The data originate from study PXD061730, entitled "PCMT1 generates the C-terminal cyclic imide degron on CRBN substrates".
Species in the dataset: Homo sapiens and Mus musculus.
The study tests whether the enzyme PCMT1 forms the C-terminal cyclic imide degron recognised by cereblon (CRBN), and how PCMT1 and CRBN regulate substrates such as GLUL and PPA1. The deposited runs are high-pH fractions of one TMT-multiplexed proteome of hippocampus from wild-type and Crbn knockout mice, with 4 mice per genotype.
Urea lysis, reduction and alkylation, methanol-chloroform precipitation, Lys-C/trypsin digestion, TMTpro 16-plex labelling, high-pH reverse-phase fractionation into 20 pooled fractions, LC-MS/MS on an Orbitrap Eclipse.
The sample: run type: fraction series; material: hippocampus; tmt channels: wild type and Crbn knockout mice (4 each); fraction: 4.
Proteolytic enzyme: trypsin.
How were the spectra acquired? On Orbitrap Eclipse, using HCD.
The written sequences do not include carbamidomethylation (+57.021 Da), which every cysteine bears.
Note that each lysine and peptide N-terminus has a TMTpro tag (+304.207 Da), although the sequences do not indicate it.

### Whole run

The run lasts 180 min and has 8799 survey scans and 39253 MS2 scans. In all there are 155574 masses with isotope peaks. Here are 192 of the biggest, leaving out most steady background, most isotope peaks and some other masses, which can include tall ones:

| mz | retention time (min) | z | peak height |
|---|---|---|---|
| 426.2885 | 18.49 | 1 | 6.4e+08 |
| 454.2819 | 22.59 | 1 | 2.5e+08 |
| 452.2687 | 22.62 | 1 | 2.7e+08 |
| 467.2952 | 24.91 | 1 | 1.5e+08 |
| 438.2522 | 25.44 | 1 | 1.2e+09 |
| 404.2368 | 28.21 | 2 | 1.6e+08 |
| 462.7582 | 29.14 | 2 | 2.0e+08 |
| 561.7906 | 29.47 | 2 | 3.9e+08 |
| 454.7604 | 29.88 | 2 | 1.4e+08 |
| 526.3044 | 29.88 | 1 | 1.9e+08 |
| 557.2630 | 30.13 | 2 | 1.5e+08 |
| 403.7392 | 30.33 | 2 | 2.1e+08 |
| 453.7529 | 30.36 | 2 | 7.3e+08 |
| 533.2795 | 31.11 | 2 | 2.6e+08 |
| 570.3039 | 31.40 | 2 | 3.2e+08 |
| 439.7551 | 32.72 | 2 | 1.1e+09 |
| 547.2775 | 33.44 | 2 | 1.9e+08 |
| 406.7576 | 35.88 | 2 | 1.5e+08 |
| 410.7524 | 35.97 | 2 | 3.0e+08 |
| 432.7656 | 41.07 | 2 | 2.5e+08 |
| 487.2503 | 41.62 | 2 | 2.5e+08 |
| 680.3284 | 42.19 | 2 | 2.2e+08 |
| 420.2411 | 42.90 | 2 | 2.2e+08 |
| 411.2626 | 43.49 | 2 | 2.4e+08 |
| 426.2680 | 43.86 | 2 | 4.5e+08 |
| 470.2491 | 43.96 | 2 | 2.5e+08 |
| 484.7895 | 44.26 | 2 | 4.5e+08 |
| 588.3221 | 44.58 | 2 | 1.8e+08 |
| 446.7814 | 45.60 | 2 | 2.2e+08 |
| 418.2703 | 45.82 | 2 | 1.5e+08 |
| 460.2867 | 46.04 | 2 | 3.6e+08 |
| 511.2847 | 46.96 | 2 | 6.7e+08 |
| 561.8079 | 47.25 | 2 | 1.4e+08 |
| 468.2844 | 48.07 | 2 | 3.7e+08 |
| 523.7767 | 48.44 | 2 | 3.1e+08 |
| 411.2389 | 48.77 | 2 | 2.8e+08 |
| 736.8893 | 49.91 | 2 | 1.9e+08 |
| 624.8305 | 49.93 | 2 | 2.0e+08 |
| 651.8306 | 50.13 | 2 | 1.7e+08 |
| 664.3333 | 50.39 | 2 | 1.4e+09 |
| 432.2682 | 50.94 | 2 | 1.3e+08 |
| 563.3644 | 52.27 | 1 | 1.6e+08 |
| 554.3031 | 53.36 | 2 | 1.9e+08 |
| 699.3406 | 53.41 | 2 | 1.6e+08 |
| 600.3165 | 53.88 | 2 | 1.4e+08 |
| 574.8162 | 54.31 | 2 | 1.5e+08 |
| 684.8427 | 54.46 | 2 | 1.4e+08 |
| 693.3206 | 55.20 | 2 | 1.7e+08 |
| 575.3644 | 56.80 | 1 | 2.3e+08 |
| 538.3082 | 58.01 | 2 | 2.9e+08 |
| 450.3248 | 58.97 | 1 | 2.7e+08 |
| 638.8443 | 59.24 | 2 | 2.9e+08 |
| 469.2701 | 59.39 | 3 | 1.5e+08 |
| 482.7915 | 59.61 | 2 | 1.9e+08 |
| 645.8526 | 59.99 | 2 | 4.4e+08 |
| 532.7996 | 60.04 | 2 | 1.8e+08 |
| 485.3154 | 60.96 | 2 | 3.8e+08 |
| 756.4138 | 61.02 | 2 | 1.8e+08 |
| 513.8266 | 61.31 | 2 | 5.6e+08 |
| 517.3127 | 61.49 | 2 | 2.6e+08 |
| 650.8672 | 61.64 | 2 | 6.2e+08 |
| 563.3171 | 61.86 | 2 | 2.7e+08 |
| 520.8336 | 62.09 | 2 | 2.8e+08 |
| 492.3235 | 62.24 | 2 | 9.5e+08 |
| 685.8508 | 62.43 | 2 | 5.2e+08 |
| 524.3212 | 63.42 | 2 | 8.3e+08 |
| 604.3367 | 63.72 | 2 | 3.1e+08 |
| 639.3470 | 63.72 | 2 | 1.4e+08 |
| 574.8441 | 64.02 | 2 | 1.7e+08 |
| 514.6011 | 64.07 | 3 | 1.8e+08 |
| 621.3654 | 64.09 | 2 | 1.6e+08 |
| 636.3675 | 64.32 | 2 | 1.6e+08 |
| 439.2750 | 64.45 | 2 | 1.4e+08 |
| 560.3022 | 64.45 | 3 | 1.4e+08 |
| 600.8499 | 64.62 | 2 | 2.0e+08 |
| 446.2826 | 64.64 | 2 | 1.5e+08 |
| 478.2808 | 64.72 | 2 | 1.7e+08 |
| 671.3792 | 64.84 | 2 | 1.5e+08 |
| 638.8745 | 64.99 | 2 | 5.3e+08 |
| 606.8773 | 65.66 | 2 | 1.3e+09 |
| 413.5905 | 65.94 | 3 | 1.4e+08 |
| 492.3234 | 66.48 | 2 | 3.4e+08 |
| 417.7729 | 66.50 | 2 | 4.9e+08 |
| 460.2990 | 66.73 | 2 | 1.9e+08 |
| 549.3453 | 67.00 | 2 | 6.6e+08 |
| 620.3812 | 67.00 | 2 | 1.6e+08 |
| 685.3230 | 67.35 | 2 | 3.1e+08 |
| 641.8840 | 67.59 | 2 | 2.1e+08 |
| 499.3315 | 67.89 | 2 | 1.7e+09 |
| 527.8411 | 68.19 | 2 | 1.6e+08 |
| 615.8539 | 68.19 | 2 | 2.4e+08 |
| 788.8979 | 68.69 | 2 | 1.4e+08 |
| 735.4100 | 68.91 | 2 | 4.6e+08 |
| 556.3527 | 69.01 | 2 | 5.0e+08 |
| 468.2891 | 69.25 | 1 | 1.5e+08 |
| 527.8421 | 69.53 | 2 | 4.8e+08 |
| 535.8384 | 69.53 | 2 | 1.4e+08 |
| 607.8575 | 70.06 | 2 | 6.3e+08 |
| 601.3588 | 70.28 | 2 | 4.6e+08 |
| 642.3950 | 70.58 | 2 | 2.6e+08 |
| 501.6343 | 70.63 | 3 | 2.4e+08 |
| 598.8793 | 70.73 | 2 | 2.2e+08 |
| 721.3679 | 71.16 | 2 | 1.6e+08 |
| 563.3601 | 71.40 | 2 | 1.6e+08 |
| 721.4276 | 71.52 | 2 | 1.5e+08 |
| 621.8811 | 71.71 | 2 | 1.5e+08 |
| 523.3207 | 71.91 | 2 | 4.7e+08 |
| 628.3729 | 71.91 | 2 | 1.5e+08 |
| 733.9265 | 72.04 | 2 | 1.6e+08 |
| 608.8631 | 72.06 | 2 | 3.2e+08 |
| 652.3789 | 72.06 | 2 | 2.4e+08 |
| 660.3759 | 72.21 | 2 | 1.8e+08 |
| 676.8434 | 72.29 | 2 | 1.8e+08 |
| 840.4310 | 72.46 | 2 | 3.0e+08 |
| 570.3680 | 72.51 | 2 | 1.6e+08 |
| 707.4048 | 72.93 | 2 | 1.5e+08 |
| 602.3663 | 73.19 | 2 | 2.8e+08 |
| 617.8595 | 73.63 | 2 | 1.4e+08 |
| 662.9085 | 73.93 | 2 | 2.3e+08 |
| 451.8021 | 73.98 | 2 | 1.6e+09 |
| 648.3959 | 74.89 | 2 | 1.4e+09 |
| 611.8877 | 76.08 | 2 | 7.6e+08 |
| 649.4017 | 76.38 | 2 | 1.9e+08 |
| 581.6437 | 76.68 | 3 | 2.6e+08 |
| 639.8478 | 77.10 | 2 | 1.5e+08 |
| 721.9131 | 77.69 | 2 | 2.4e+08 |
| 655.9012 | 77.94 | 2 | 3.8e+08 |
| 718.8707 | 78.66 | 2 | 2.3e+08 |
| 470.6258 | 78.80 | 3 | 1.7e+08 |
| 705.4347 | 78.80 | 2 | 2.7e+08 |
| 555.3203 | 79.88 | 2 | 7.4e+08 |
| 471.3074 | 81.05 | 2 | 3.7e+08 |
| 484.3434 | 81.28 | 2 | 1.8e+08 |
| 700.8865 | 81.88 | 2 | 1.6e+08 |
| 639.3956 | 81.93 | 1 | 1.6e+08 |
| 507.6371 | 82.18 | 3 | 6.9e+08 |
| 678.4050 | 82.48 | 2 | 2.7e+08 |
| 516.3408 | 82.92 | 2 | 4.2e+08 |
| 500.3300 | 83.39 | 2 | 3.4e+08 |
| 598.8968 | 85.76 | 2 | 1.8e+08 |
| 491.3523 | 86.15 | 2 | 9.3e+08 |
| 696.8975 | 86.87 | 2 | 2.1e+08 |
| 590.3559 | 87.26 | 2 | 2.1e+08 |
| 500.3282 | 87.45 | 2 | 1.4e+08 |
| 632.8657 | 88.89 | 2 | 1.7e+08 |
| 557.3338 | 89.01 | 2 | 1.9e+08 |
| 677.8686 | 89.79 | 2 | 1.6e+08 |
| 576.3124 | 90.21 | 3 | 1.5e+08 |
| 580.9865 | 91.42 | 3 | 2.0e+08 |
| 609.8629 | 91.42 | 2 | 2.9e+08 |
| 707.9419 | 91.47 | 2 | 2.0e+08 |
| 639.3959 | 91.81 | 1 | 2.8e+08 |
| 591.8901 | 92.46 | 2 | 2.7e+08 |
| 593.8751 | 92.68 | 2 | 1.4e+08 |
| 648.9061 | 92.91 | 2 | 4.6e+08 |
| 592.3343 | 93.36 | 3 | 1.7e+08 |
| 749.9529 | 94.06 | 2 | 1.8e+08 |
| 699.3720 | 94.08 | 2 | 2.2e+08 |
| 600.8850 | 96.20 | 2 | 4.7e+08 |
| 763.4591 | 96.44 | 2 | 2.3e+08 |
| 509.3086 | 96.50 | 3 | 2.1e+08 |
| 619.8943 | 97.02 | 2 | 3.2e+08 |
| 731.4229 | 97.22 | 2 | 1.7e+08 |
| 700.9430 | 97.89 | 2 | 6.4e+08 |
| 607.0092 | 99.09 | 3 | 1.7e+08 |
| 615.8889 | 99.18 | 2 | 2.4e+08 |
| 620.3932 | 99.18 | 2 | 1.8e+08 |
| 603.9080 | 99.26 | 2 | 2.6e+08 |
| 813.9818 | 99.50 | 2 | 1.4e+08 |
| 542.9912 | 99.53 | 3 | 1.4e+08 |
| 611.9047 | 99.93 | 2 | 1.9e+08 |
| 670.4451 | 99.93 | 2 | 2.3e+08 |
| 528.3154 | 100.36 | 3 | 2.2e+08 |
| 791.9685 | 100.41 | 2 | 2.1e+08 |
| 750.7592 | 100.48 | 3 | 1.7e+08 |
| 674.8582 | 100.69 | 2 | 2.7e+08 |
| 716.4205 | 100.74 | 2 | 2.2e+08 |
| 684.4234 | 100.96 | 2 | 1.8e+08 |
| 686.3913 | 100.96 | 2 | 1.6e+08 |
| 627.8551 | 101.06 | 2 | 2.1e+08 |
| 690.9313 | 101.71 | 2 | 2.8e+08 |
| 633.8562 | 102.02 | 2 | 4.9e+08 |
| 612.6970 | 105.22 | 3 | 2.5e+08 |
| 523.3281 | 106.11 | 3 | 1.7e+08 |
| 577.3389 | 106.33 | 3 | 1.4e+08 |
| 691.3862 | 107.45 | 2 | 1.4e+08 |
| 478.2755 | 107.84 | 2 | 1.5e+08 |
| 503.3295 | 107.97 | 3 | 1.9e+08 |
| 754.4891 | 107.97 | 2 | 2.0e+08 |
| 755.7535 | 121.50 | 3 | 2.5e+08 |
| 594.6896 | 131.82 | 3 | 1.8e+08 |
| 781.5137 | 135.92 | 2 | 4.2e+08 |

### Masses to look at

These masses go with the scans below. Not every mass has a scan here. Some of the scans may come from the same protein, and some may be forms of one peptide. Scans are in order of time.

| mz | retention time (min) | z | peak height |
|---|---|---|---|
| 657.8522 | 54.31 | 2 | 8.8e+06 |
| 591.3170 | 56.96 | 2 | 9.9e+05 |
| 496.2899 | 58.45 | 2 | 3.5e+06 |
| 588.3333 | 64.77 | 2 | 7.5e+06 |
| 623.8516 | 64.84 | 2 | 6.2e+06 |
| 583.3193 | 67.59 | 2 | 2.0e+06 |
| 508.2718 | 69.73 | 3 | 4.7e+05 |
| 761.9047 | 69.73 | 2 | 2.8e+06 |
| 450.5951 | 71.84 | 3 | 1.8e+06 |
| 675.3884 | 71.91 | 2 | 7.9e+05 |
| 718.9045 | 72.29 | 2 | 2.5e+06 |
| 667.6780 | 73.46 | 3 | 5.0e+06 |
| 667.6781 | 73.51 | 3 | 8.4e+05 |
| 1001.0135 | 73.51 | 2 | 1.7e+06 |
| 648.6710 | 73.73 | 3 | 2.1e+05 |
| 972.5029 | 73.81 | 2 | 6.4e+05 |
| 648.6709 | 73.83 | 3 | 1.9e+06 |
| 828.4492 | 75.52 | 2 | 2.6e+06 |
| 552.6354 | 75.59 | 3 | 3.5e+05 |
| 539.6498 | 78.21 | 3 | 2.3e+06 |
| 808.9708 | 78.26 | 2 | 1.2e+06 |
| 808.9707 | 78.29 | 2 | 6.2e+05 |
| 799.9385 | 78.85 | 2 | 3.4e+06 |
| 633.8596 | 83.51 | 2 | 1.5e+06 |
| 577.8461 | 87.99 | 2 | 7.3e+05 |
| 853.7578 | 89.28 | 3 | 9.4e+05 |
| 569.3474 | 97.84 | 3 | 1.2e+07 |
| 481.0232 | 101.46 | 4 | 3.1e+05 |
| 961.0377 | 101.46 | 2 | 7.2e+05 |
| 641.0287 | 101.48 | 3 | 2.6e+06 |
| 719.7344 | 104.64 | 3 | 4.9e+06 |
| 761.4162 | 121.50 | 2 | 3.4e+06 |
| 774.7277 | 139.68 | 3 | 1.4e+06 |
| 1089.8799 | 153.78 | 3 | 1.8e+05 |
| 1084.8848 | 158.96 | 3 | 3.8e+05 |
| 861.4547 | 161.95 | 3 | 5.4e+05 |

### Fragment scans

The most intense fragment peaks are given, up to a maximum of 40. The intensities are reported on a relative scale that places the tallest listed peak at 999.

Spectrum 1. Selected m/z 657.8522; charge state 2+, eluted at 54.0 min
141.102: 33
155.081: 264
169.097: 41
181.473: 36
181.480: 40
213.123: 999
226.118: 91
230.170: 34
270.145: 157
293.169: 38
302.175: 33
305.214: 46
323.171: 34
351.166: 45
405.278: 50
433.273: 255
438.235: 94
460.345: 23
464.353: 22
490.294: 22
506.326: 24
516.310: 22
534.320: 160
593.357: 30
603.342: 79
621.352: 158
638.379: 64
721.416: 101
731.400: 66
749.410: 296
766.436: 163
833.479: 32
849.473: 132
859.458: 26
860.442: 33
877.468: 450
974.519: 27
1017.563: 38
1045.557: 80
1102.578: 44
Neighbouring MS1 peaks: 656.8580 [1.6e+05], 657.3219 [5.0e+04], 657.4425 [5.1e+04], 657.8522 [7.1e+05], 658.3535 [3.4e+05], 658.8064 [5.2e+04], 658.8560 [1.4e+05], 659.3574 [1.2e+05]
Annotated peaks: 213.123 y2, 270.145 y3, 438.235 y5, 433.273 b1, 534.320 b2, 621.352 b3, 749.410 b4, 877.468 b5, 974.519 b6, 1045.557 b7, 1102.578 b8, 323.171 y4-H2O, 516.310 b2-H2O, 603.342 b3-H2O, 731.400 b4-H2O, 859.458 b5-H2O, 860.442 b5-NH3, 405.278 a1, 506.326 a2, 593.357 a3, 721.416 a4, 849.473 a5, 1017.563 a7, 141.102 int(PA-CO), 155.081 int(GP), 169.097 int(PA), 226.118 int(QP), 305.214 whole tag
Sequence: QTSQQPAGPP, 99%
Protein: Synapsin-1 (Syn1, O88935)

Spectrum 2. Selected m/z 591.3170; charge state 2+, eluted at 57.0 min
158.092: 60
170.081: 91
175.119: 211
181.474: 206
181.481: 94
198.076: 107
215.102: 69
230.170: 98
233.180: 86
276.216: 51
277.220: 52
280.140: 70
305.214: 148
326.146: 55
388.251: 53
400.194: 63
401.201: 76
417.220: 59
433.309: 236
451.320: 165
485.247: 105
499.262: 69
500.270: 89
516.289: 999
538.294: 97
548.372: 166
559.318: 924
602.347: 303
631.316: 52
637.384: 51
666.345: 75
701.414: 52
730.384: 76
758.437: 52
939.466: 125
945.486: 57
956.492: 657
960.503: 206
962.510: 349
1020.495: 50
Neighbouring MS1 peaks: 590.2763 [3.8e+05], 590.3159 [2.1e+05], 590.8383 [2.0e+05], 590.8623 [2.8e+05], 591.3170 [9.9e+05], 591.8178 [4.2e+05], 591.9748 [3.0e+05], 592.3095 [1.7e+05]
Annotated peaks: 175.119 y1, 417.220 y4, 516.289 y5, 631.316 y6, 730.384 y7, 666.345 b3, 158.092 y1-NH3, 400.194 y4-NH3, 499.262 y5-NH3, 602.347 b3-CH4SO, 701.414 b4-CH4SO, 758.437 b5-CH4SO, 559.318 parent-CH4SO++, 305.214 whole tag
Sequence: M[Oxidation]VDVGGQR, 99%
Protein: Guanine nucleotide-binding protein subunit alpha-13 (Gna13, P27601) (or a close relative)

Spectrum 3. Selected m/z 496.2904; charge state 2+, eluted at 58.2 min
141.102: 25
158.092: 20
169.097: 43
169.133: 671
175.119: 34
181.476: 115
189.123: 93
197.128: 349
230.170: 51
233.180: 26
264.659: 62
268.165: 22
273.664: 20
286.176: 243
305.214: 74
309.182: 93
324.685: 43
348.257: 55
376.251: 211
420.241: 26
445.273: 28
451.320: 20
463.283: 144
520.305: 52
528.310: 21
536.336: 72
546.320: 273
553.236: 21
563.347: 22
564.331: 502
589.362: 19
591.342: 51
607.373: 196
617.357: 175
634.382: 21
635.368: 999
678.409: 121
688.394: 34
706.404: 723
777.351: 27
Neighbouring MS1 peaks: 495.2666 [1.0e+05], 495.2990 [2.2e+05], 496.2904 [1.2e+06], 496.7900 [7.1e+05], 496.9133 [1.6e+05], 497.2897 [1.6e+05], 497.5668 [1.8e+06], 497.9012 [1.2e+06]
Annotated peaks: 189.123 y2, 286.176 y3, 376.251 b1, 463.283 b2, 564.331 b3, 635.368 b4, 706.404 b5, 268.165 y3-H2O, 445.273 b2-H2O, 546.320 b3-H2O, 617.357 b4-H2O, 688.394 b5-H2O, 348.257 a1, 536.336 a3, 607.373 a4, 678.409 a5, 141.102 int(AP-CO), 169.097 int(AP), 169.133 int(PV-CO), 197.128 int(PV), 305.214 whole tag
Sequence: ASTAAPVA, 99%
Protein: Synapsin-1 (Syn1, O88935)

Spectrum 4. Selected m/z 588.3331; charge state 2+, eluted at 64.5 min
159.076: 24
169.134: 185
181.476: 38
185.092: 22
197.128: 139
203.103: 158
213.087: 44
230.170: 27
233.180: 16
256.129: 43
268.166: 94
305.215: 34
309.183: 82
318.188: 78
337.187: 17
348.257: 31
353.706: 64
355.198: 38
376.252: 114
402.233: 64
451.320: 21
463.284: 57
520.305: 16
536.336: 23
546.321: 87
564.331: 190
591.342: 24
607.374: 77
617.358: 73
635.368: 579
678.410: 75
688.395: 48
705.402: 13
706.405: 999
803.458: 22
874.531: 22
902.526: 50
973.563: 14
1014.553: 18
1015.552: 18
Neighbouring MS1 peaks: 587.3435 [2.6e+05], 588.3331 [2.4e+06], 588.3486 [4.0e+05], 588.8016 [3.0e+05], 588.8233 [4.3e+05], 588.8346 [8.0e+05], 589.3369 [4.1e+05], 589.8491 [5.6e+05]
Against scan 3, the neutral mass is about 184.09 Da heavier. Shared peaks include scan 3's b1, b2, b3, b4 and b5.
Annotated peaks: 203.103 y2, 376.252 b1, 463.284 b2, 564.331 b3, 635.368 b4, 706.405 b5, 803.458 b6, 902.526 b7, 973.563 b8, 185.092 y2-H2O, 256.129 y3-H2O, 355.198 y4-H2O, 546.321 b3-H2O, 617.358 b4-H2O, 688.395 b5-H2O, 348.257 a1, 536.336 a3, 607.374 a4, 678.410 a5, 874.531 a7, 159.076 int(AS), 169.134 int(PV-CO), 197.128 int(PV), 268.166 int(APV), 305.215 whole tag
Sequence: ASTAAPVASP, 99%
Protein: Synapsin-1 (Syn1, O88935)

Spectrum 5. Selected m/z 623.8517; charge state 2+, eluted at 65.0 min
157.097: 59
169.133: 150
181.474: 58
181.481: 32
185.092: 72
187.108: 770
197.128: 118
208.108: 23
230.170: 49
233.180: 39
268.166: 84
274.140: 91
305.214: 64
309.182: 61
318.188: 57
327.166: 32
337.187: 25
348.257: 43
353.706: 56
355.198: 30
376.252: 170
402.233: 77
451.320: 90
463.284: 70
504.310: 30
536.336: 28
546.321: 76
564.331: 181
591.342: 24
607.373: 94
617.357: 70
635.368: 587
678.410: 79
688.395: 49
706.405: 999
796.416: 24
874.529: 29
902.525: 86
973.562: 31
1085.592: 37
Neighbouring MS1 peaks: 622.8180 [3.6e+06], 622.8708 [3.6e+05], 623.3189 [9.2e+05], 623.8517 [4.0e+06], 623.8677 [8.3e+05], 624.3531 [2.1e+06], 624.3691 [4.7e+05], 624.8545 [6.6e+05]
Relative to scan 4, this peptide measures about 71.04 Da heavier. Recurring here: that scan's b1, b2, b3, b4, b5, b7 and b8. Shifted by that mass: scan 4's y2 to 274.140 (y3 here).
Annotated peaks: 187.108 y2, 274.140 y3, 376.252 b1, 463.284 b2, 564.331 b3, 635.368 b4, 706.405 b5, 902.525 b7, 973.562 b8, 327.166 y4-H2O, 546.321 b3-H2O, 617.357 b4-H2O, 688.395 b5-H2O, 348.257 a1, 536.336 a3, 607.373 a4, 678.410 a5, 874.529 a7, 157.097 int(SP-CO), 169.133 int(PV-CO), 185.092 int(SP), 197.128 int(PV), 268.166 int(APV), 355.198 int(PVAS), 305.214 whole tag
Sequence: ASTAAPVASPA, 99%
Protein: Synapsin-1 (Syn1, O88935)

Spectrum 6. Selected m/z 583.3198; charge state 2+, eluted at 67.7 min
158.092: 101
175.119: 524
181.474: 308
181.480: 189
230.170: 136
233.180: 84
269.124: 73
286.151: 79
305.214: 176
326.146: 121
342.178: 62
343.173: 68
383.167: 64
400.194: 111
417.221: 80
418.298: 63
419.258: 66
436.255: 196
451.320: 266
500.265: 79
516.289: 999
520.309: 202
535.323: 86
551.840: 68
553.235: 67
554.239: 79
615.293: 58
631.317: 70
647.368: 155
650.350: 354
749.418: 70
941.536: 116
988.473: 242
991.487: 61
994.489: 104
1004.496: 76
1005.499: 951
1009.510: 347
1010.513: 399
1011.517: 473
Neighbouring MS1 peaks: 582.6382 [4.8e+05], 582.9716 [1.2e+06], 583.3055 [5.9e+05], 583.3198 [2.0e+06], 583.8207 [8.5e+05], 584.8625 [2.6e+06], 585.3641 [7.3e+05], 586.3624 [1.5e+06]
Compared with scan 2, this peptide measures about 15.99 Da lighter. Recurring here: scan 2's y1, y4, y5 and y6. Shifted by that mass: scan 2's b3 to 650.350.
Annotated peaks: 175.119 y1, 417.221 y4, 516.289 y5, 631.317 y6, 436.255 b1, 535.323 b2, 650.350 b3, 749.418 b4, 158.092 y1-NH3, 286.151 y2-NH3, 343.173 y3-NH3, 400.194 y4-NH3, 342.178 int(VGGQ), 305.214 whole tag
Sequence: MVDVGGQR, 99%
Protein: Guanine nucleotide-binding protein subunit alpha-13 (Gna13, P27601) (or a close relative)

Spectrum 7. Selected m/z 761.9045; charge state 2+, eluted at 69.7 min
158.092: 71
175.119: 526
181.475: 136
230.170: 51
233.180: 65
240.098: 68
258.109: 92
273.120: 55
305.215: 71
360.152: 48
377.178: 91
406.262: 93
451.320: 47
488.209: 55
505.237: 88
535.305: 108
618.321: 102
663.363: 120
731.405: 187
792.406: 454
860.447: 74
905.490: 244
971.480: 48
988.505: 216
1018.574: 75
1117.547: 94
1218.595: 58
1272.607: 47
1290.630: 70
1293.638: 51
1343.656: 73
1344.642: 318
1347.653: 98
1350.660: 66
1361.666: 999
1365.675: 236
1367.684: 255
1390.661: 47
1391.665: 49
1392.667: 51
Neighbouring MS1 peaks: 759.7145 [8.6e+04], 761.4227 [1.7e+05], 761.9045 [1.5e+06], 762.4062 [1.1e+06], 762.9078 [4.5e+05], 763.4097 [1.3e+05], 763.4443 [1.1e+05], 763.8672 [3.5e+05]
Annotated peaks: 175.119 y1, 377.178 y3, 505.237 y4, 618.321 y5, 731.405 y6, 860.447 y7, 988.505 y8, 1117.547 y9, 406.262 b1, 535.305 b2, 663.363 b3, 792.406 b4, 905.490 b5, 1018.574 b6, 158.092 y1-NH3, 273.120 y2-NH3, 360.152 y3-NH3, 488.209 y4-NH3, 971.480 y8-NH3, 240.098 int(EQ-H2O), 258.109 int(EQ), 305.215 whole tag
Sequence: TEQEIIQSDR, 99%
Protein: Tuftelin-interacting protein 11 (Tfip11, Q9ERA6)

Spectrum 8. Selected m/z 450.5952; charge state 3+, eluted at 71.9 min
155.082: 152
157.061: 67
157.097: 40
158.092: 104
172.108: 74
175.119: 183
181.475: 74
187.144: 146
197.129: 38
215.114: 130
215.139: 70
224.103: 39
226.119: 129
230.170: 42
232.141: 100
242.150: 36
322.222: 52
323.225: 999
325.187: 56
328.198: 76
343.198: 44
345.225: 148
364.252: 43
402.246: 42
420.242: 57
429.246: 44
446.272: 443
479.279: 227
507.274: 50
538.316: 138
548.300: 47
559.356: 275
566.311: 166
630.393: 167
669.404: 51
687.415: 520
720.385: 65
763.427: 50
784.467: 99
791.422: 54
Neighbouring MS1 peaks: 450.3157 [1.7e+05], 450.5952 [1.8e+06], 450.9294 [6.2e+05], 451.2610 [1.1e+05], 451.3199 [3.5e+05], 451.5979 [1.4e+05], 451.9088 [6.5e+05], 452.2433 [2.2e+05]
Annotated peaks: 175.119 y1, 232.141 y2, 345.225 y3, 446.272 y4, 559.356 y5, 630.393 y6, 687.415 y7, 784.467 y8, 479.279 b2, 566.311 b3, 720.385 b5, 791.422 b6, 158.092 y1-NH3, 215.114 y2-NH3, 328.198 y3-NH3, 429.246 y4-NH3, 669.404 y7-H2O, 548.300 b3-H2O, 364.252 a1, 538.316 a3, 763.427 a6, 155.082 int(PG), 187.144 int(LT-CO), 197.129 int(LT-H2O), 215.139 int(LT), 226.119 int(PGA), 242.150 int(GAL), 343.198 int(GALT)
Sequence: SSSPGALTLGR, 99%
Protein: Synapsin-1 (Syn1, O88935)

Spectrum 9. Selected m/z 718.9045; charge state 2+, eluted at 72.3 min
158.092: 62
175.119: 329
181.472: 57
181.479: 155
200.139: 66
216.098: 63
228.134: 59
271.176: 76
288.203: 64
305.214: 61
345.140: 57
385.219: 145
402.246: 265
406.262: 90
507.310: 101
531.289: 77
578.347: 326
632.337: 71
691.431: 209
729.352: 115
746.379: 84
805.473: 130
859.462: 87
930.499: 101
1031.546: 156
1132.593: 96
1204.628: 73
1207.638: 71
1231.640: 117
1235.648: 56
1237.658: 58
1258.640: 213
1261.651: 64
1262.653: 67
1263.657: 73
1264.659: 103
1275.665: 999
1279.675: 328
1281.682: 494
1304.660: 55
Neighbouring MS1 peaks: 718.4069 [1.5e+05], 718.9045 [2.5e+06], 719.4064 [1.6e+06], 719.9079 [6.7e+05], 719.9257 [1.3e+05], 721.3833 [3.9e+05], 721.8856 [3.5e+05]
Annotated peaks: 175.119 y1, 288.203 y2, 402.246 y3, 531.289 y4, 632.337 y5, 746.379 y6, 859.462 y7, 930.499 y8, 1031.546 y9, 406.262 b1, 507.310 b2, 578.347 b3, 691.431 b4, 805.473 b5, 158.092 y1-NH3, 271.176 y2-NH3, 385.219 y3-NH3, 729.352 y6-NH3, 200.139 int(IN-CO), 216.098 int(NT), 228.134 int(IN), 345.140 int(NTE), 305.214 whole tag
Sequence: TTAINTENIR, 99%
Protein: Guanine nucleotide-binding protein subunit alpha-13 (Gna13, P27601)

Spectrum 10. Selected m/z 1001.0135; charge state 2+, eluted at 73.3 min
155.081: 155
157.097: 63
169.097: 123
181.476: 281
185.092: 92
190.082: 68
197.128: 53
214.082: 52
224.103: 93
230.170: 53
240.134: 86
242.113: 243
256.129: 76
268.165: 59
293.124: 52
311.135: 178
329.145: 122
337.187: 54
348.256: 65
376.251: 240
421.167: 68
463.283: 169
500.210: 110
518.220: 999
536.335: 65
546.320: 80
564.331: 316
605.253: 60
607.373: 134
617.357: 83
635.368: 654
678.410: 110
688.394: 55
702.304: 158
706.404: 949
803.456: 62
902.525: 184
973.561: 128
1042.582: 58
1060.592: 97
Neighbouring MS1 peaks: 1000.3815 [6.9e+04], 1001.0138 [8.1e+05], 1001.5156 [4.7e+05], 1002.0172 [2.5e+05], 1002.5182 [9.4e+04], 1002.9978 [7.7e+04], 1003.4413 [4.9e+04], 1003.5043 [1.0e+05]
Relative to scan 5, the neutral mass is about 754.32 Da heavier. The peaks in common include scan 5's b1, b2, b3, b4, b5, b7 and b8.
Annotated peaks: 190.082 y3, 421.167 y6, 518.220 y7, 605.253 y8, 702.304 y9, 376.251 b1, 463.283 b2, 564.331 b3, 635.368 b4, 706.404 b5, 803.456 b6, 902.525 b7, 973.561 b8, 1060.592 b9, 500.210 y7-H2O, 546.320 b3-H2O, 617.357 b4-H2O, 688.394 b5-H2O, 1042.582 b9-H2O, 348.256 a1, 536.335 a3, 607.373 a4, 678.410 a5, 155.081 int(PG), 157.097 int(SP-CO), 169.097 int(AP), 185.092 int(SP), 197.128 int(PV), 224.103 int(SPG-H2O), 240.134 int(AAP), 242.113 int(SPG), 256.129 int(ASP), 268.165 int(APV), 329.145 int(SPGS), 337.187 int(PAAP)
Sequence: ASTAAPVASPAAPSPGSSGGG, 99%
Protein: Synapsin-1 (Syn1, O88935)

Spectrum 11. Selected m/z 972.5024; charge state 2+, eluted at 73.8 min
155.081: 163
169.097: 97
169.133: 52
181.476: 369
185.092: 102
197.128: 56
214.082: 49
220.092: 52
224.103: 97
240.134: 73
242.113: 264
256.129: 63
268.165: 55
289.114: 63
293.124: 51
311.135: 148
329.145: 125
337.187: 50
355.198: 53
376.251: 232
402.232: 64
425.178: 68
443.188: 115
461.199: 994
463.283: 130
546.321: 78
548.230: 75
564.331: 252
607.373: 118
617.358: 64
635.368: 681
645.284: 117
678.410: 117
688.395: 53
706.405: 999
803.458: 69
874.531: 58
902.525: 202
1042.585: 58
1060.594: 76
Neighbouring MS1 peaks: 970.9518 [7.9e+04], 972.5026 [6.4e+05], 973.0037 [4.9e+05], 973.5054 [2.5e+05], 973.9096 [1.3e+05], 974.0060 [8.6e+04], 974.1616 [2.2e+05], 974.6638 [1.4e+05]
Against scan 10, the neutral mass is about 57.02 Da lighter. Shared peaks include scan 10's b1, b2, b3, b4, b5, b6, b7 and b9. Moved by the same mass: scan 10's y7 to 461.199 (y6 here), y8 to 548.230 (y7 here), y9 to 645.284 (y8 here).
Annotated peaks: 220.092 y3, 461.199 y6, 548.230 y7, 645.284 y8, 376.251 b1, 463.283 b2, 564.331 b3, 635.368 b4, 706.405 b5, 803.458 b6, 902.525 b7, 1060.594 b9, 289.114 y4-H2O, 443.188 y6-H2O, 546.321 b3-H2O, 617.358 b4-H2O, 688.395 b5-H2O, 1042.585 b9-H2O, 607.373 a4, 678.410 a5, 874.531 a7, 155.081 int(PG), 169.097 int(AP), 169.133 int(PV-CO), 185.092 int(SP), 197.128 int(PV), 224.103 int(SPG-H2O), 240.134 int(AAP), 242.113 int(SPG), 256.129 int(ASP), 268.165 int(APV), 329.145 int(SPGS), 337.187 int(PAAP), 355.198 int(PVAS)
Sequence: ASTAAPVASPAAPSPGSSGG, 99%
Protein: Synapsin-1 (Syn1, O88935)

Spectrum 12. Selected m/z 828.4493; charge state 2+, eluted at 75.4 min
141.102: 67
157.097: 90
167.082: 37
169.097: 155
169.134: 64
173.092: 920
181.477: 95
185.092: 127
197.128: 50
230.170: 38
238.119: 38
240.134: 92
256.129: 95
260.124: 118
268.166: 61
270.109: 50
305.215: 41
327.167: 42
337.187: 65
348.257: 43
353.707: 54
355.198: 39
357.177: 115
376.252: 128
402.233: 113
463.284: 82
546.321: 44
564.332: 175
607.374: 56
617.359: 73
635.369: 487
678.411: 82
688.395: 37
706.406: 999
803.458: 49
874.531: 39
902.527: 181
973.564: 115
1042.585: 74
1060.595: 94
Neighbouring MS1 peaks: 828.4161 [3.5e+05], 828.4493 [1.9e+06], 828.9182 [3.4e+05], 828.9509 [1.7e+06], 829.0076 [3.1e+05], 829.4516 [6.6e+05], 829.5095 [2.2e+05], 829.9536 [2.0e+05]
Against scan 11, this peptide measures about 288.11 Da lighter. Shared peaks include scan 11's b1, b2, b3, b4, b5, b6, b7 and b9. Moved by the same mass: scan 11's y6 to 173.092 (y2 here), y7 to 260.124 (y3 here), y8 to 357.177 (y4 here).
Annotated peaks: 173.092 y2, 260.124 y3, 357.177 y4, 376.252 b1, 463.284 b2, 564.332 b3, 635.369 b4, 706.406 b5, 803.458 b6, 902.527 b7, 973.564 b8, 1060.595 b9, 546.321 b3-H2O, 617.359 b4-H2O, 688.395 b5-H2O, 1042.585 b9-H2O, 348.257 a1, 607.374 a4, 678.411 a5, 874.531 a7, 141.102 int(AP-CO), 157.097 int(SP-CO), 167.082 int(SP-H2O), 169.097 int(AP), 169.134 int(PV-CO), 185.092 int(SP), 197.128 int(PV), 238.119 int(ASP-H2O), 240.134 int(AAP), 256.129 int(ASP), 268.166 int(APV), 327.167 int(ASPA), 337.187 int(PAAP), 355.198 int(PVAS), 305.215 whole tag
Sequence: ASTAAPVASPAAPSPG, 99%
Protein: Synapsin-1 (Syn1, O88935)

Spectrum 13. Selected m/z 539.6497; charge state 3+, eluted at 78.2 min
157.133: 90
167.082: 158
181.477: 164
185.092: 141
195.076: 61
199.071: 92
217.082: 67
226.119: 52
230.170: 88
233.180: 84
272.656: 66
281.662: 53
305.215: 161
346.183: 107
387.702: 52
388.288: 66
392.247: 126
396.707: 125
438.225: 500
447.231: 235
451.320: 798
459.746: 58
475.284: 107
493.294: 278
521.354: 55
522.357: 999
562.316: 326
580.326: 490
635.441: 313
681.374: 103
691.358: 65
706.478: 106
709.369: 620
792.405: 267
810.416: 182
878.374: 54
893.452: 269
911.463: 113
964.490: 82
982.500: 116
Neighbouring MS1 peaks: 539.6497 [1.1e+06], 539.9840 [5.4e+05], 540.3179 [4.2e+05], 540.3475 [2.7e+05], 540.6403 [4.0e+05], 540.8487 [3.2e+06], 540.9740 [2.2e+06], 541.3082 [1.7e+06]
Annotated peaks: 451.320 y1, 522.357 y2, 635.441 y3, 706.478 y4, 392.247 b1, 493.294 b2, 580.326 b3, 709.369 b4, 810.416 b5, 911.463 b6, 982.500 b7, 475.284 b2-H2O, 562.316 b3-H2O, 691.358 b4-H2O, 792.405 b5-H2O, 893.452 b6-H2O, 964.490 b7-H2O, 681.374 a4, 199.071 int(SE-H2O), 217.082 int(SE), 305.215 whole tag
Sequence: STSETTALAK, 99%
Protein: a variant or close relative of MICOS complex subunit Mic60 (Immt, Q8CAQ8)

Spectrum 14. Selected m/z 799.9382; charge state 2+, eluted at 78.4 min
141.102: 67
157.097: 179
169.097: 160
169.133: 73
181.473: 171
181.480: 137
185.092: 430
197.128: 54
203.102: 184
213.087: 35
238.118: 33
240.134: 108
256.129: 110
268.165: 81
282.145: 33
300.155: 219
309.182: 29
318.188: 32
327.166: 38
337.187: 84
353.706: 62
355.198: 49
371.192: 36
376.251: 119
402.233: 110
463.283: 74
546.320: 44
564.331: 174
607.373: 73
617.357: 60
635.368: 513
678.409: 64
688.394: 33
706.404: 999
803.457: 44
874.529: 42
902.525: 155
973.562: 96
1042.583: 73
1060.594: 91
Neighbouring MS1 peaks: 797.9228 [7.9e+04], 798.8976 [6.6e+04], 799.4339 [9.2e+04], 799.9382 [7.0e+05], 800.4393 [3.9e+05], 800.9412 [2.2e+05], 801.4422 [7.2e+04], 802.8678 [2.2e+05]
Against scan 12, the neutral mass is about 57.02 Da lighter. The peaks in common include that scan's b2, b3, b4, b5, b6, b7, b8 and b9. Moved by the same mass: that scan's y3 to 203.102 (y2 here), y4 to 300.155 (y3 here).
Annotated peaks: 203.102 y2, 300.155 y3, 371.192 y4, 376.251 b1, 463.283 b2, 564.331 b3, 635.368 b4, 706.404 b5, 803.457 b6, 902.525 b7, 973.562 b8, 1060.594 b9, 185.092 y2-H2O, 282.145 y3-H2O, 546.320 b3-H2O, 617.357 b4-H2O, 688.394 b5-H2O, 1042.583 b9-H2O, 607.373 a4, 678.409 a5, 874.529 a7, 141.102 int(AP-CO), 169.097 int(AP), 169.133 int(PV-CO), 197.128 int(PV), 238.118 int(ASP-H2O), 240.134 int(AAP), 256.129 int(ASP), 268.165 int(APV), 327.166 int(ASPA), 337.187 int(PAAP), 355.198 int(PVAS)
Sequence: ASTAAPVASPAAPSP, 99%
Protein: Synapsin-1 (Syn1, O88935)

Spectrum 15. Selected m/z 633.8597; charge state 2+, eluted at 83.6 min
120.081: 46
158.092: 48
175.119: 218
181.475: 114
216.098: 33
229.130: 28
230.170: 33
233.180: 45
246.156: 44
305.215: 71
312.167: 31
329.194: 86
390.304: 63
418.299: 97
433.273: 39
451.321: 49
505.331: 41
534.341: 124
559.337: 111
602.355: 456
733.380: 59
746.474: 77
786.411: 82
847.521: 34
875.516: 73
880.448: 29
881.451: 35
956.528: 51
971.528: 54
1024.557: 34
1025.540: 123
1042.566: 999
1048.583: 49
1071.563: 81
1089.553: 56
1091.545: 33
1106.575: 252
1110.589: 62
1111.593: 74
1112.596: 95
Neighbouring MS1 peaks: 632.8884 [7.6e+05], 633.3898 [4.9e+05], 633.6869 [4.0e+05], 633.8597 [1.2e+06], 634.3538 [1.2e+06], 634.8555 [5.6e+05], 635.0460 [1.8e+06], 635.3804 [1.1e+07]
Annotated peaks: 175.119 y1, 534.341 y4, 433.273 b1, 733.380 b4, 880.448 b5, 158.092 y1-NH3, 120.081 Imm-F, 305.215 whole tag
Sequence: QQGDFLVR, 90%
Protein: Tyrosine-protein kinase Fer (Fer, P70451)

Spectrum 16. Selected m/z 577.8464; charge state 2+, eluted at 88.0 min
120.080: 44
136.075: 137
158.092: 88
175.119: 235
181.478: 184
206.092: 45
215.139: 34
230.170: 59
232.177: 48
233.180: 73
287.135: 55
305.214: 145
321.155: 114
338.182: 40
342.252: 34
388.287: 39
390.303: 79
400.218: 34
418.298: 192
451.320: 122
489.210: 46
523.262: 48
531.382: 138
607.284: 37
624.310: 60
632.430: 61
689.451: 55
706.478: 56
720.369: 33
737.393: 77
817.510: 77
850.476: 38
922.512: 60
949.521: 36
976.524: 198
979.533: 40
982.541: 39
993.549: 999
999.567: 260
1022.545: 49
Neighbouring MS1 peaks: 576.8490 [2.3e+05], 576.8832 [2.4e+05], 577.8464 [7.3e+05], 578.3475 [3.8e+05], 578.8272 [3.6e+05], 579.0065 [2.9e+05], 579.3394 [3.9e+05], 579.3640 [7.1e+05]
Annotated peaks: 175.119 y1, 338.182 y2, 523.262 y4, 624.310 y5, 737.393 y6, 418.298 b1, 531.382 b2, 632.430 b3, 689.451 b4, 817.510 b5, 158.092 y1-NH3, 321.155 y2-NH3, 607.284 y5-NH3, 720.369 y6-NH3, 390.303 a1, 287.135 int(TGQ), 400.218 int(LTGQ), 136.075 Imm-Y, 305.214 whole tag
Sequence: LLTGQYR, 99%
Protein: Signal recognition particle receptor subunit beta (Srprb, P47758)

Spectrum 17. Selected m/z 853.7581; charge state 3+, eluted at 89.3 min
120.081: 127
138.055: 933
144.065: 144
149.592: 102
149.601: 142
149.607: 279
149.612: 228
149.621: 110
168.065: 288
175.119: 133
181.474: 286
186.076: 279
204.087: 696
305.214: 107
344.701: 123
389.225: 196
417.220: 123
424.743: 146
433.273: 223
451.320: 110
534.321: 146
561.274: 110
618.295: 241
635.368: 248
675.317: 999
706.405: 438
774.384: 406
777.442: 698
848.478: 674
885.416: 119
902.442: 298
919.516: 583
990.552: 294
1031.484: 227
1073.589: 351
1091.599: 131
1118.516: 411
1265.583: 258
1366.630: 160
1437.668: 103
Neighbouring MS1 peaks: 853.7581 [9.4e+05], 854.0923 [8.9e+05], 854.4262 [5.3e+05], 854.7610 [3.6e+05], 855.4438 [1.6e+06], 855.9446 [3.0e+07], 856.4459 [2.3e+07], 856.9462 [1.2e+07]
Annotated peaks: nothing assigned
Sequence: unidentified

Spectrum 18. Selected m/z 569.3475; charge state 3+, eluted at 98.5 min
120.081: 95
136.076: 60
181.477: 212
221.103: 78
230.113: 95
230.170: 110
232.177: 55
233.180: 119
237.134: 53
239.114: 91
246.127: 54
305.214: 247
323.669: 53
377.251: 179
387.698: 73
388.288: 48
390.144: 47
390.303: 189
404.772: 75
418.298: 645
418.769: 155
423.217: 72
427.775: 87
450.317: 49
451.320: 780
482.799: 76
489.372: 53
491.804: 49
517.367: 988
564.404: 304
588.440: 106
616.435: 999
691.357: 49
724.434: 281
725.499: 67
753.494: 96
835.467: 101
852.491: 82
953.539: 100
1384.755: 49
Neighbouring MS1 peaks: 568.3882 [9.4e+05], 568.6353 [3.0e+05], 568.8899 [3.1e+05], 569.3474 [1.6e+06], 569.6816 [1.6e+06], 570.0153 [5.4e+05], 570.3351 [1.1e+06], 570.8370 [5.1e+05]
Annotated peaks: 451.320 y1, 564.404 y2, 724.434 y3, 852.491 y4, 953.539 y5, 418.298 b1, 517.367 b2, 616.435 b3, 753.494 b4, 377.251 b4++, 427.775 b5++, 491.804 b6++, 835.467 y4-NH3, 418.769 b5-H2O++, 482.799 b6-H2O++, 390.303 a1, 489.372 a2, 588.440 a3, 725.499 a4, 221.103 int(HT-H2O), 230.113 int(TQ), 237.134 int(VH), 239.114 int(HT), 390.144 int(TQC), 305.214 whole tag
Sequence: IVVHTQCIK, 99%
Protein: Diacylglycerol kinase zeta (Dgkz, Q80UP3)

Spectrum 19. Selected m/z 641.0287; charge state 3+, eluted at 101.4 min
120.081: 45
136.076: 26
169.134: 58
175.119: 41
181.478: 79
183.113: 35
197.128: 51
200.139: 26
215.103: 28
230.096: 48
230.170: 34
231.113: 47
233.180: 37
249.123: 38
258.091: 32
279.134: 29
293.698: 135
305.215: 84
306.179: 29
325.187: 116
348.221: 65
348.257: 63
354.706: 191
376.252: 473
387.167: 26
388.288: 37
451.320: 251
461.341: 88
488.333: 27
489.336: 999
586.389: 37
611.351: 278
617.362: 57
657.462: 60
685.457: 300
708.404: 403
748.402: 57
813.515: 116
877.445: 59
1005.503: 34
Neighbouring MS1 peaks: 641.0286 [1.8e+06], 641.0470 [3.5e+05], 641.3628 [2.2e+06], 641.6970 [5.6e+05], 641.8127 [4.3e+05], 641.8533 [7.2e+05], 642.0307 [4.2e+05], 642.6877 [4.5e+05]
Annotated peaks: 451.320 y1, 611.351 y2, 306.179 y2++, 708.404 y3, 354.706 y3++, 376.252 b1, 489.336 b2, 586.389 b3, 685.457 b4, 813.515 b5, 877.445 y5-NH3, 348.257 a1, 461.341 a2, 657.462 a4, 169.134 int(PV-CO), 197.128 int(PV), 215.103 int(VD), 230.096 int(PC-CO), 258.091 int(PC), 325.187 int(PVQ), 305.215 whole tag
Sequence: AIPVQVDGEPCK, 99%
Protein: Diacylglycerol kinase zeta (Dgkz, Q80UP3)

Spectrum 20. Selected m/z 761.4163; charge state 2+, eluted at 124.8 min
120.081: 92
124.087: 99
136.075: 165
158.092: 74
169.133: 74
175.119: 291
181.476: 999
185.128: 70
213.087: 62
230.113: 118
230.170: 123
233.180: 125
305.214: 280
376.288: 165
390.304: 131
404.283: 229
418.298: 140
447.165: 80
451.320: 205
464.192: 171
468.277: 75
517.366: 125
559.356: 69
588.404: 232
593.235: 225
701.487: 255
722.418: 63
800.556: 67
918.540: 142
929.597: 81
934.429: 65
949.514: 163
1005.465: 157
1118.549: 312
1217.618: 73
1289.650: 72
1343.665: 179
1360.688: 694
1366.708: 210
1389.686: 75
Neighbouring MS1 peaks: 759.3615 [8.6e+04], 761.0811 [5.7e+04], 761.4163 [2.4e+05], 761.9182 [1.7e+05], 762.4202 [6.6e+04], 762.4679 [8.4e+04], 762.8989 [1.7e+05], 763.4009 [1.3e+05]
Annotated peaks: 175.119 y1, 464.192 y3, 593.235 y4, 934.429 y7, 1005.465 y8, 1118.549 y9, 404.283 b1, 517.366 b2, 588.404 b3, 701.487 b4, 800.556 b5, 929.597 b6, 158.092 y1-NH3, 447.165 y3-NH3, 376.288 a1, 305.214 whole tag
Sequence: VLALVEECER, 99%
Protein: Tuftelin-interacting protein 11 (Tfip11, Q9ERA6)

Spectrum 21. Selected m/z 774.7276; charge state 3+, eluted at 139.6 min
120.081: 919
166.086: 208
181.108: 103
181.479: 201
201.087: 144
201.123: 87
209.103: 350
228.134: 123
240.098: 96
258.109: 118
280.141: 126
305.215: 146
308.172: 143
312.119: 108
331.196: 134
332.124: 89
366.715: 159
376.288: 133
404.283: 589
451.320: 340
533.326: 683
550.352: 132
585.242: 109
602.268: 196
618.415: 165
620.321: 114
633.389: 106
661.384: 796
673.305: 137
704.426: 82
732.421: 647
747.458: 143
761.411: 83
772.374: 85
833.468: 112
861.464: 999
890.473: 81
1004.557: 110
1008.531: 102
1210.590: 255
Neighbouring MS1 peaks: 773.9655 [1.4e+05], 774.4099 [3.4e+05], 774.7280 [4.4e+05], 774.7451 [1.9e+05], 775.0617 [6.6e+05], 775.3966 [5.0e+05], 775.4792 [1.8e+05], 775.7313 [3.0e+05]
Annotated peaks: 166.086 y1, 602.268 y6, 673.305 y7, 772.374 y8, 404.283 b1, 533.326 b2, 661.384 b3, 732.421 b4, 861.464 b5, 1008.531 b6, 1210.590 b8, 585.242 y6-NH3, 376.288 a1, 633.389 a3, 704.426 a4, 833.468 a5, 181.108 int(AH-CO), 201.087 int(AE), 209.103 int(AH), 228.134 int(LN), 240.098 int(EQ-H2O), 258.109 int(EQ), 280.141 int(AHA), 308.172 int(VAH), 120.081 Imm-F, 305.215 whole tag
Sequence: VEQAEFSDLNLVAHANGGF, 99%
Protein: Synapsin-1 (Syn1, O88935)

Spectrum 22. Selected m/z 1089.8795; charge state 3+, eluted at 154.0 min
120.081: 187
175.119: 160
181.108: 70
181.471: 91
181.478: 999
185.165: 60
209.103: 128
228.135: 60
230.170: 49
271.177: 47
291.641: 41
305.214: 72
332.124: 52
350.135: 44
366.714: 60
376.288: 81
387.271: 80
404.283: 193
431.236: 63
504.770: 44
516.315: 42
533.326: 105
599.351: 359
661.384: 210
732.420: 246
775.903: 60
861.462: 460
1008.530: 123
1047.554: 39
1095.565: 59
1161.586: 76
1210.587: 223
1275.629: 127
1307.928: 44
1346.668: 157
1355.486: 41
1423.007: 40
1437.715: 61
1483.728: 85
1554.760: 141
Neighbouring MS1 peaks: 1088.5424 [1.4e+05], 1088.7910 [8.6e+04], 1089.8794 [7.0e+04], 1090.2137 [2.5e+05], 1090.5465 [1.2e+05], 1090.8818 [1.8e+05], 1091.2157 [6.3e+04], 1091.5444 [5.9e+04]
Against scan 21, this peptide measures about 945.46 Da heavier. The peaks in common include that scan's b1, b2, b3, b4, b5, b6 and b8.
Annotated peaks: 175.119 y1, 387.271 y3, 516.315 y4, 404.283 b1, 533.326 b2, 661.384 b3, 732.420 b4, 861.462 b5, 1008.530 b6, 1095.565 b7, 1210.587 b8, 1437.715 b10, 271.177 y2-NH3, 599.351 y5-CH4SO, 1161.586 y11-CH4SO, 1275.629 y12-CH4SO, 1346.668 y13-CH4SO, 1483.728 y14-CH4SO, 1554.760 y15-CH4SO, 376.288 a1, 181.108 int(AH-CO), 209.103 int(AH), 228.135 int(LN), 332.124 int(FSD-H2O), 350.135 int(FSD), 120.081 Imm-F, 305.214 whole tag
Sequence: VEQAEFSDLNLVAHANGGFSVDM[Oxidation]EVLR, 90%
Protein: Synapsin-1 (Syn1, O88935)

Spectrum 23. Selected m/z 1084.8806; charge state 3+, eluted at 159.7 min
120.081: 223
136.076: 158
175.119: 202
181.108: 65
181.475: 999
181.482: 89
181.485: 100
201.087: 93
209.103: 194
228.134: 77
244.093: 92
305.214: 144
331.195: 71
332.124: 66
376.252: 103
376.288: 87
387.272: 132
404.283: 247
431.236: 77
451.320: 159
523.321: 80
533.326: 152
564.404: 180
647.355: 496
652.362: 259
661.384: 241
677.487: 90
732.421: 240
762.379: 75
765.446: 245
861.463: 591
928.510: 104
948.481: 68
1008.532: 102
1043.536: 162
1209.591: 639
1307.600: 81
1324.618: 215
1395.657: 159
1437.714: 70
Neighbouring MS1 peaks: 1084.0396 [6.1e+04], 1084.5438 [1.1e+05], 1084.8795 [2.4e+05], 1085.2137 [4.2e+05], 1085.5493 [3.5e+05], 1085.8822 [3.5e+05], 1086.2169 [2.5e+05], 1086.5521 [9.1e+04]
Compared with scan 22, the neutral mass is about 15.00 Da lighter. The peaks in common include that scan's b2, b3, b4, b5, b6, b10, y1 and y3.
Annotated peaks: 175.119 y1, 387.272 y3, 647.355 y5, 762.379 y6, 948.481 y8, 1209.591 y11, 1324.618 y12, 1395.657 y13, 404.283 b1, 533.326 b2, 661.384 b3, 732.421 b4, 861.463 b5, 1008.532 b6, 1437.714 b10, 1307.600 y12-NH3, 376.288 a1, 181.108 int(AH-CO), 201.087 int(AE), 209.103 int(AH), 228.134 int(LN), 244.093 int(AN[Deamidated]G), 120.081 Imm-F, 305.214 whole tag
Sequence: VEQAEFSDLNLVAHAN[Deamidated]GGFSVDMEVLR, 75% / VEQAEFSDLNLVAHAN[Deamidated]GGFVSDMEVLR, 20%
Two adjacent residues could be the other way round.
Protein: Synapsin-1 (Syn1, O88935), if the peptide is right

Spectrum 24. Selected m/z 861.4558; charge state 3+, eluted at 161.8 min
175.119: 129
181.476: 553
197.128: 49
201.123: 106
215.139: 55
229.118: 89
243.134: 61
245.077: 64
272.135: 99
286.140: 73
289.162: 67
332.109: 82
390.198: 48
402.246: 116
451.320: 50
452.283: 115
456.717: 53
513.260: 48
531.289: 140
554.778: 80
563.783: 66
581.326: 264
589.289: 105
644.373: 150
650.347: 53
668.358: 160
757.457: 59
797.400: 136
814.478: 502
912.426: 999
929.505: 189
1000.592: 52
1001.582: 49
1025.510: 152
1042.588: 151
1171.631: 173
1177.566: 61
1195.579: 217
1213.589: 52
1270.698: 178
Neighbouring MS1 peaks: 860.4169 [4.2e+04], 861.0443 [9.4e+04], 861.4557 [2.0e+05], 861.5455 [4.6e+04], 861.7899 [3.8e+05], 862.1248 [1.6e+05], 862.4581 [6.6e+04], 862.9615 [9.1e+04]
Annotated peaks: 175.119 y1, 289.162 y2, 402.246 y3, 531.289 y4, 644.373 y5, 757.457 y6, 814.478 y7, 929.505 y8, 1042.588 y9, 1171.631 y10, 1270.698 y11, 452.283 b1, 581.326 b2, 668.358 b3, 797.400 b4, 912.426 b5, 1025.510 b6, 1213.589 b8, 272.135 y2-NH3, 650.347 b3-H2O, 1195.579 b8-H2O, 197.128 int(LT-H2O), 201.123 int(DL-CO), 215.139 int(LT), 229.118 int(DL), 243.134 int(EL), 245.077 int(ED), 286.140 int(LDG), 332.109 int(SED)
Sequence: FESEDLTSVVELDGLLEINR, 99%
Protein: Cytoplasmic FMR1-interacting protein 1 (Cyfip1, Q7TMB8)

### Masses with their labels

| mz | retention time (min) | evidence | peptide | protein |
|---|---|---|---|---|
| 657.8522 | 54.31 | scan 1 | QTSQQPAGPP | Syn1 |
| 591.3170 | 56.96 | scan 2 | M[Oxidation]VDVGGQR | Gna13 (or a close relative) |
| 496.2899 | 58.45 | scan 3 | ASTAAPVA | Syn1 |
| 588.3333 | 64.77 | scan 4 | ASTAAPVASP | Syn1 |
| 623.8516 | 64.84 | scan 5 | ASTAAPVASPA | Syn1 |
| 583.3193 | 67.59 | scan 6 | MVDVGGQR | Gna13 (or a close relative) |
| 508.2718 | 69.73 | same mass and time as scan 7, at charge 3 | TEQEIIQSDR | Tfip11 |
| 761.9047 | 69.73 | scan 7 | TEQEIIQSDR | Tfip11 |
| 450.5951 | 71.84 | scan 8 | SSSPGALTLGR | Syn1 |
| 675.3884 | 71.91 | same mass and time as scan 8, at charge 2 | SSSPGALTLGR | Syn1 |
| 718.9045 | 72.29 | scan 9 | TTAINTENIR | Gna13 |
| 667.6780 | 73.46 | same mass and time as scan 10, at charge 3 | ASTAAPVASPAAPSPGSSGGG | Syn1 |
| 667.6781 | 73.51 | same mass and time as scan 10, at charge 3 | ASTAAPVASPAAPSPGSSGGG | Syn1 |
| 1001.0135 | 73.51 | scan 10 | ASTAAPVASPAAPSPGSSGGG | Syn1 |
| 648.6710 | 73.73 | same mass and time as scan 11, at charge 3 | ASTAAPVASPAAPSPGSSGG | Syn1 |
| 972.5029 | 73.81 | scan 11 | ASTAAPVASPAAPSPGSSGG | Syn1 |
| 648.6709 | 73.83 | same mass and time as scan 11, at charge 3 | ASTAAPVASPAAPSPGSSGG | Syn1 |
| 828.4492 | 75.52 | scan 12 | ASTAAPVASPAAPSPG | Syn1 |
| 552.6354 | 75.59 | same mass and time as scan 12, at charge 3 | ASTAAPVASPAAPSPG | Syn1 |
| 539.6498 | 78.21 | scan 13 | STSETTALAK | a variant or close relative of Immt |
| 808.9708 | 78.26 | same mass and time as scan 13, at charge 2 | STSETTALAK | a variant or close relative of Immt |
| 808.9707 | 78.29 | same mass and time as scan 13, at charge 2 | STSETTALAK | a variant or close relative of Immt |
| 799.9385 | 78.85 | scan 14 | ASTAAPVASPAAPSP | Syn1 |
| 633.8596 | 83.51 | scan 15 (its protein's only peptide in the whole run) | QQGDFLVR | Fer (rests on one peptide) |
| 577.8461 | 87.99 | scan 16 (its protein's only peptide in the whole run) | LLTGQYR | Srprb (rests on one peptide) |
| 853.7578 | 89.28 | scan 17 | unknown | - |
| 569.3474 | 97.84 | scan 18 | IVVHTQCIK | Dgkz |
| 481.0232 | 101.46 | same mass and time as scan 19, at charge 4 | AIPVQVDGEPCK | Dgkz |
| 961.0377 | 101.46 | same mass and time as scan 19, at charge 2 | AIPVQVDGEPCK | Dgkz |
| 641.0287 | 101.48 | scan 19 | AIPVQVDGEPCK | Dgkz |
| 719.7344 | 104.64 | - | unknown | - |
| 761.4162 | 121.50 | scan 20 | VLALVEECER | Tfip11 |
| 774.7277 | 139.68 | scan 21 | VEQAEFSDLNLVAHANGGF | Syn1 |
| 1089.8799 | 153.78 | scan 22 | VEQAEFSDLNLVAHANGGFSVDM[Oxidation]EVLR | Syn1 |
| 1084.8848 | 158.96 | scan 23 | VEQAEFSDLNLVAHAN[Deamidated]GGFSVDMEVLR (uncertain) | Syn1, if the peptide is right |
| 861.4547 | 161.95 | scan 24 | FESEDLTSVVELDGLLEINR | Cyfip1 |

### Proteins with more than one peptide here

- Scans 1, 3, 4, 5, 8, 10, 11, 12, 14, 21 and 22: 11 peptides of Synapsin-1 (Syn1, O88935). These scans cover residues 54-74, 143-169 and 436-456 of its 706 residues. Scan 23 may belong here too.
- Scans 2, 6 and 9: 2 peptides of Guanine nucleotide-binding protein subunit alpha-13 (Gna13, P27601). These scans cover residues 220-227 and 347-356 of its 377 residues. 1 of the peptides could also come from a close relative.
- Scans 7 and 20: 2 peptides of Tuftelin-interacting protein 11 (Tfip11, Q9ERA6). These scans cover residues 332-341 and 377-386 of its 838 residues.
- Scans 18 and 19: 2 peptides of Diacylglycerol kinase zeta (Dgkz, Q80UP3). These scans cover residues 136-144 and 595-606 of its 929 residues.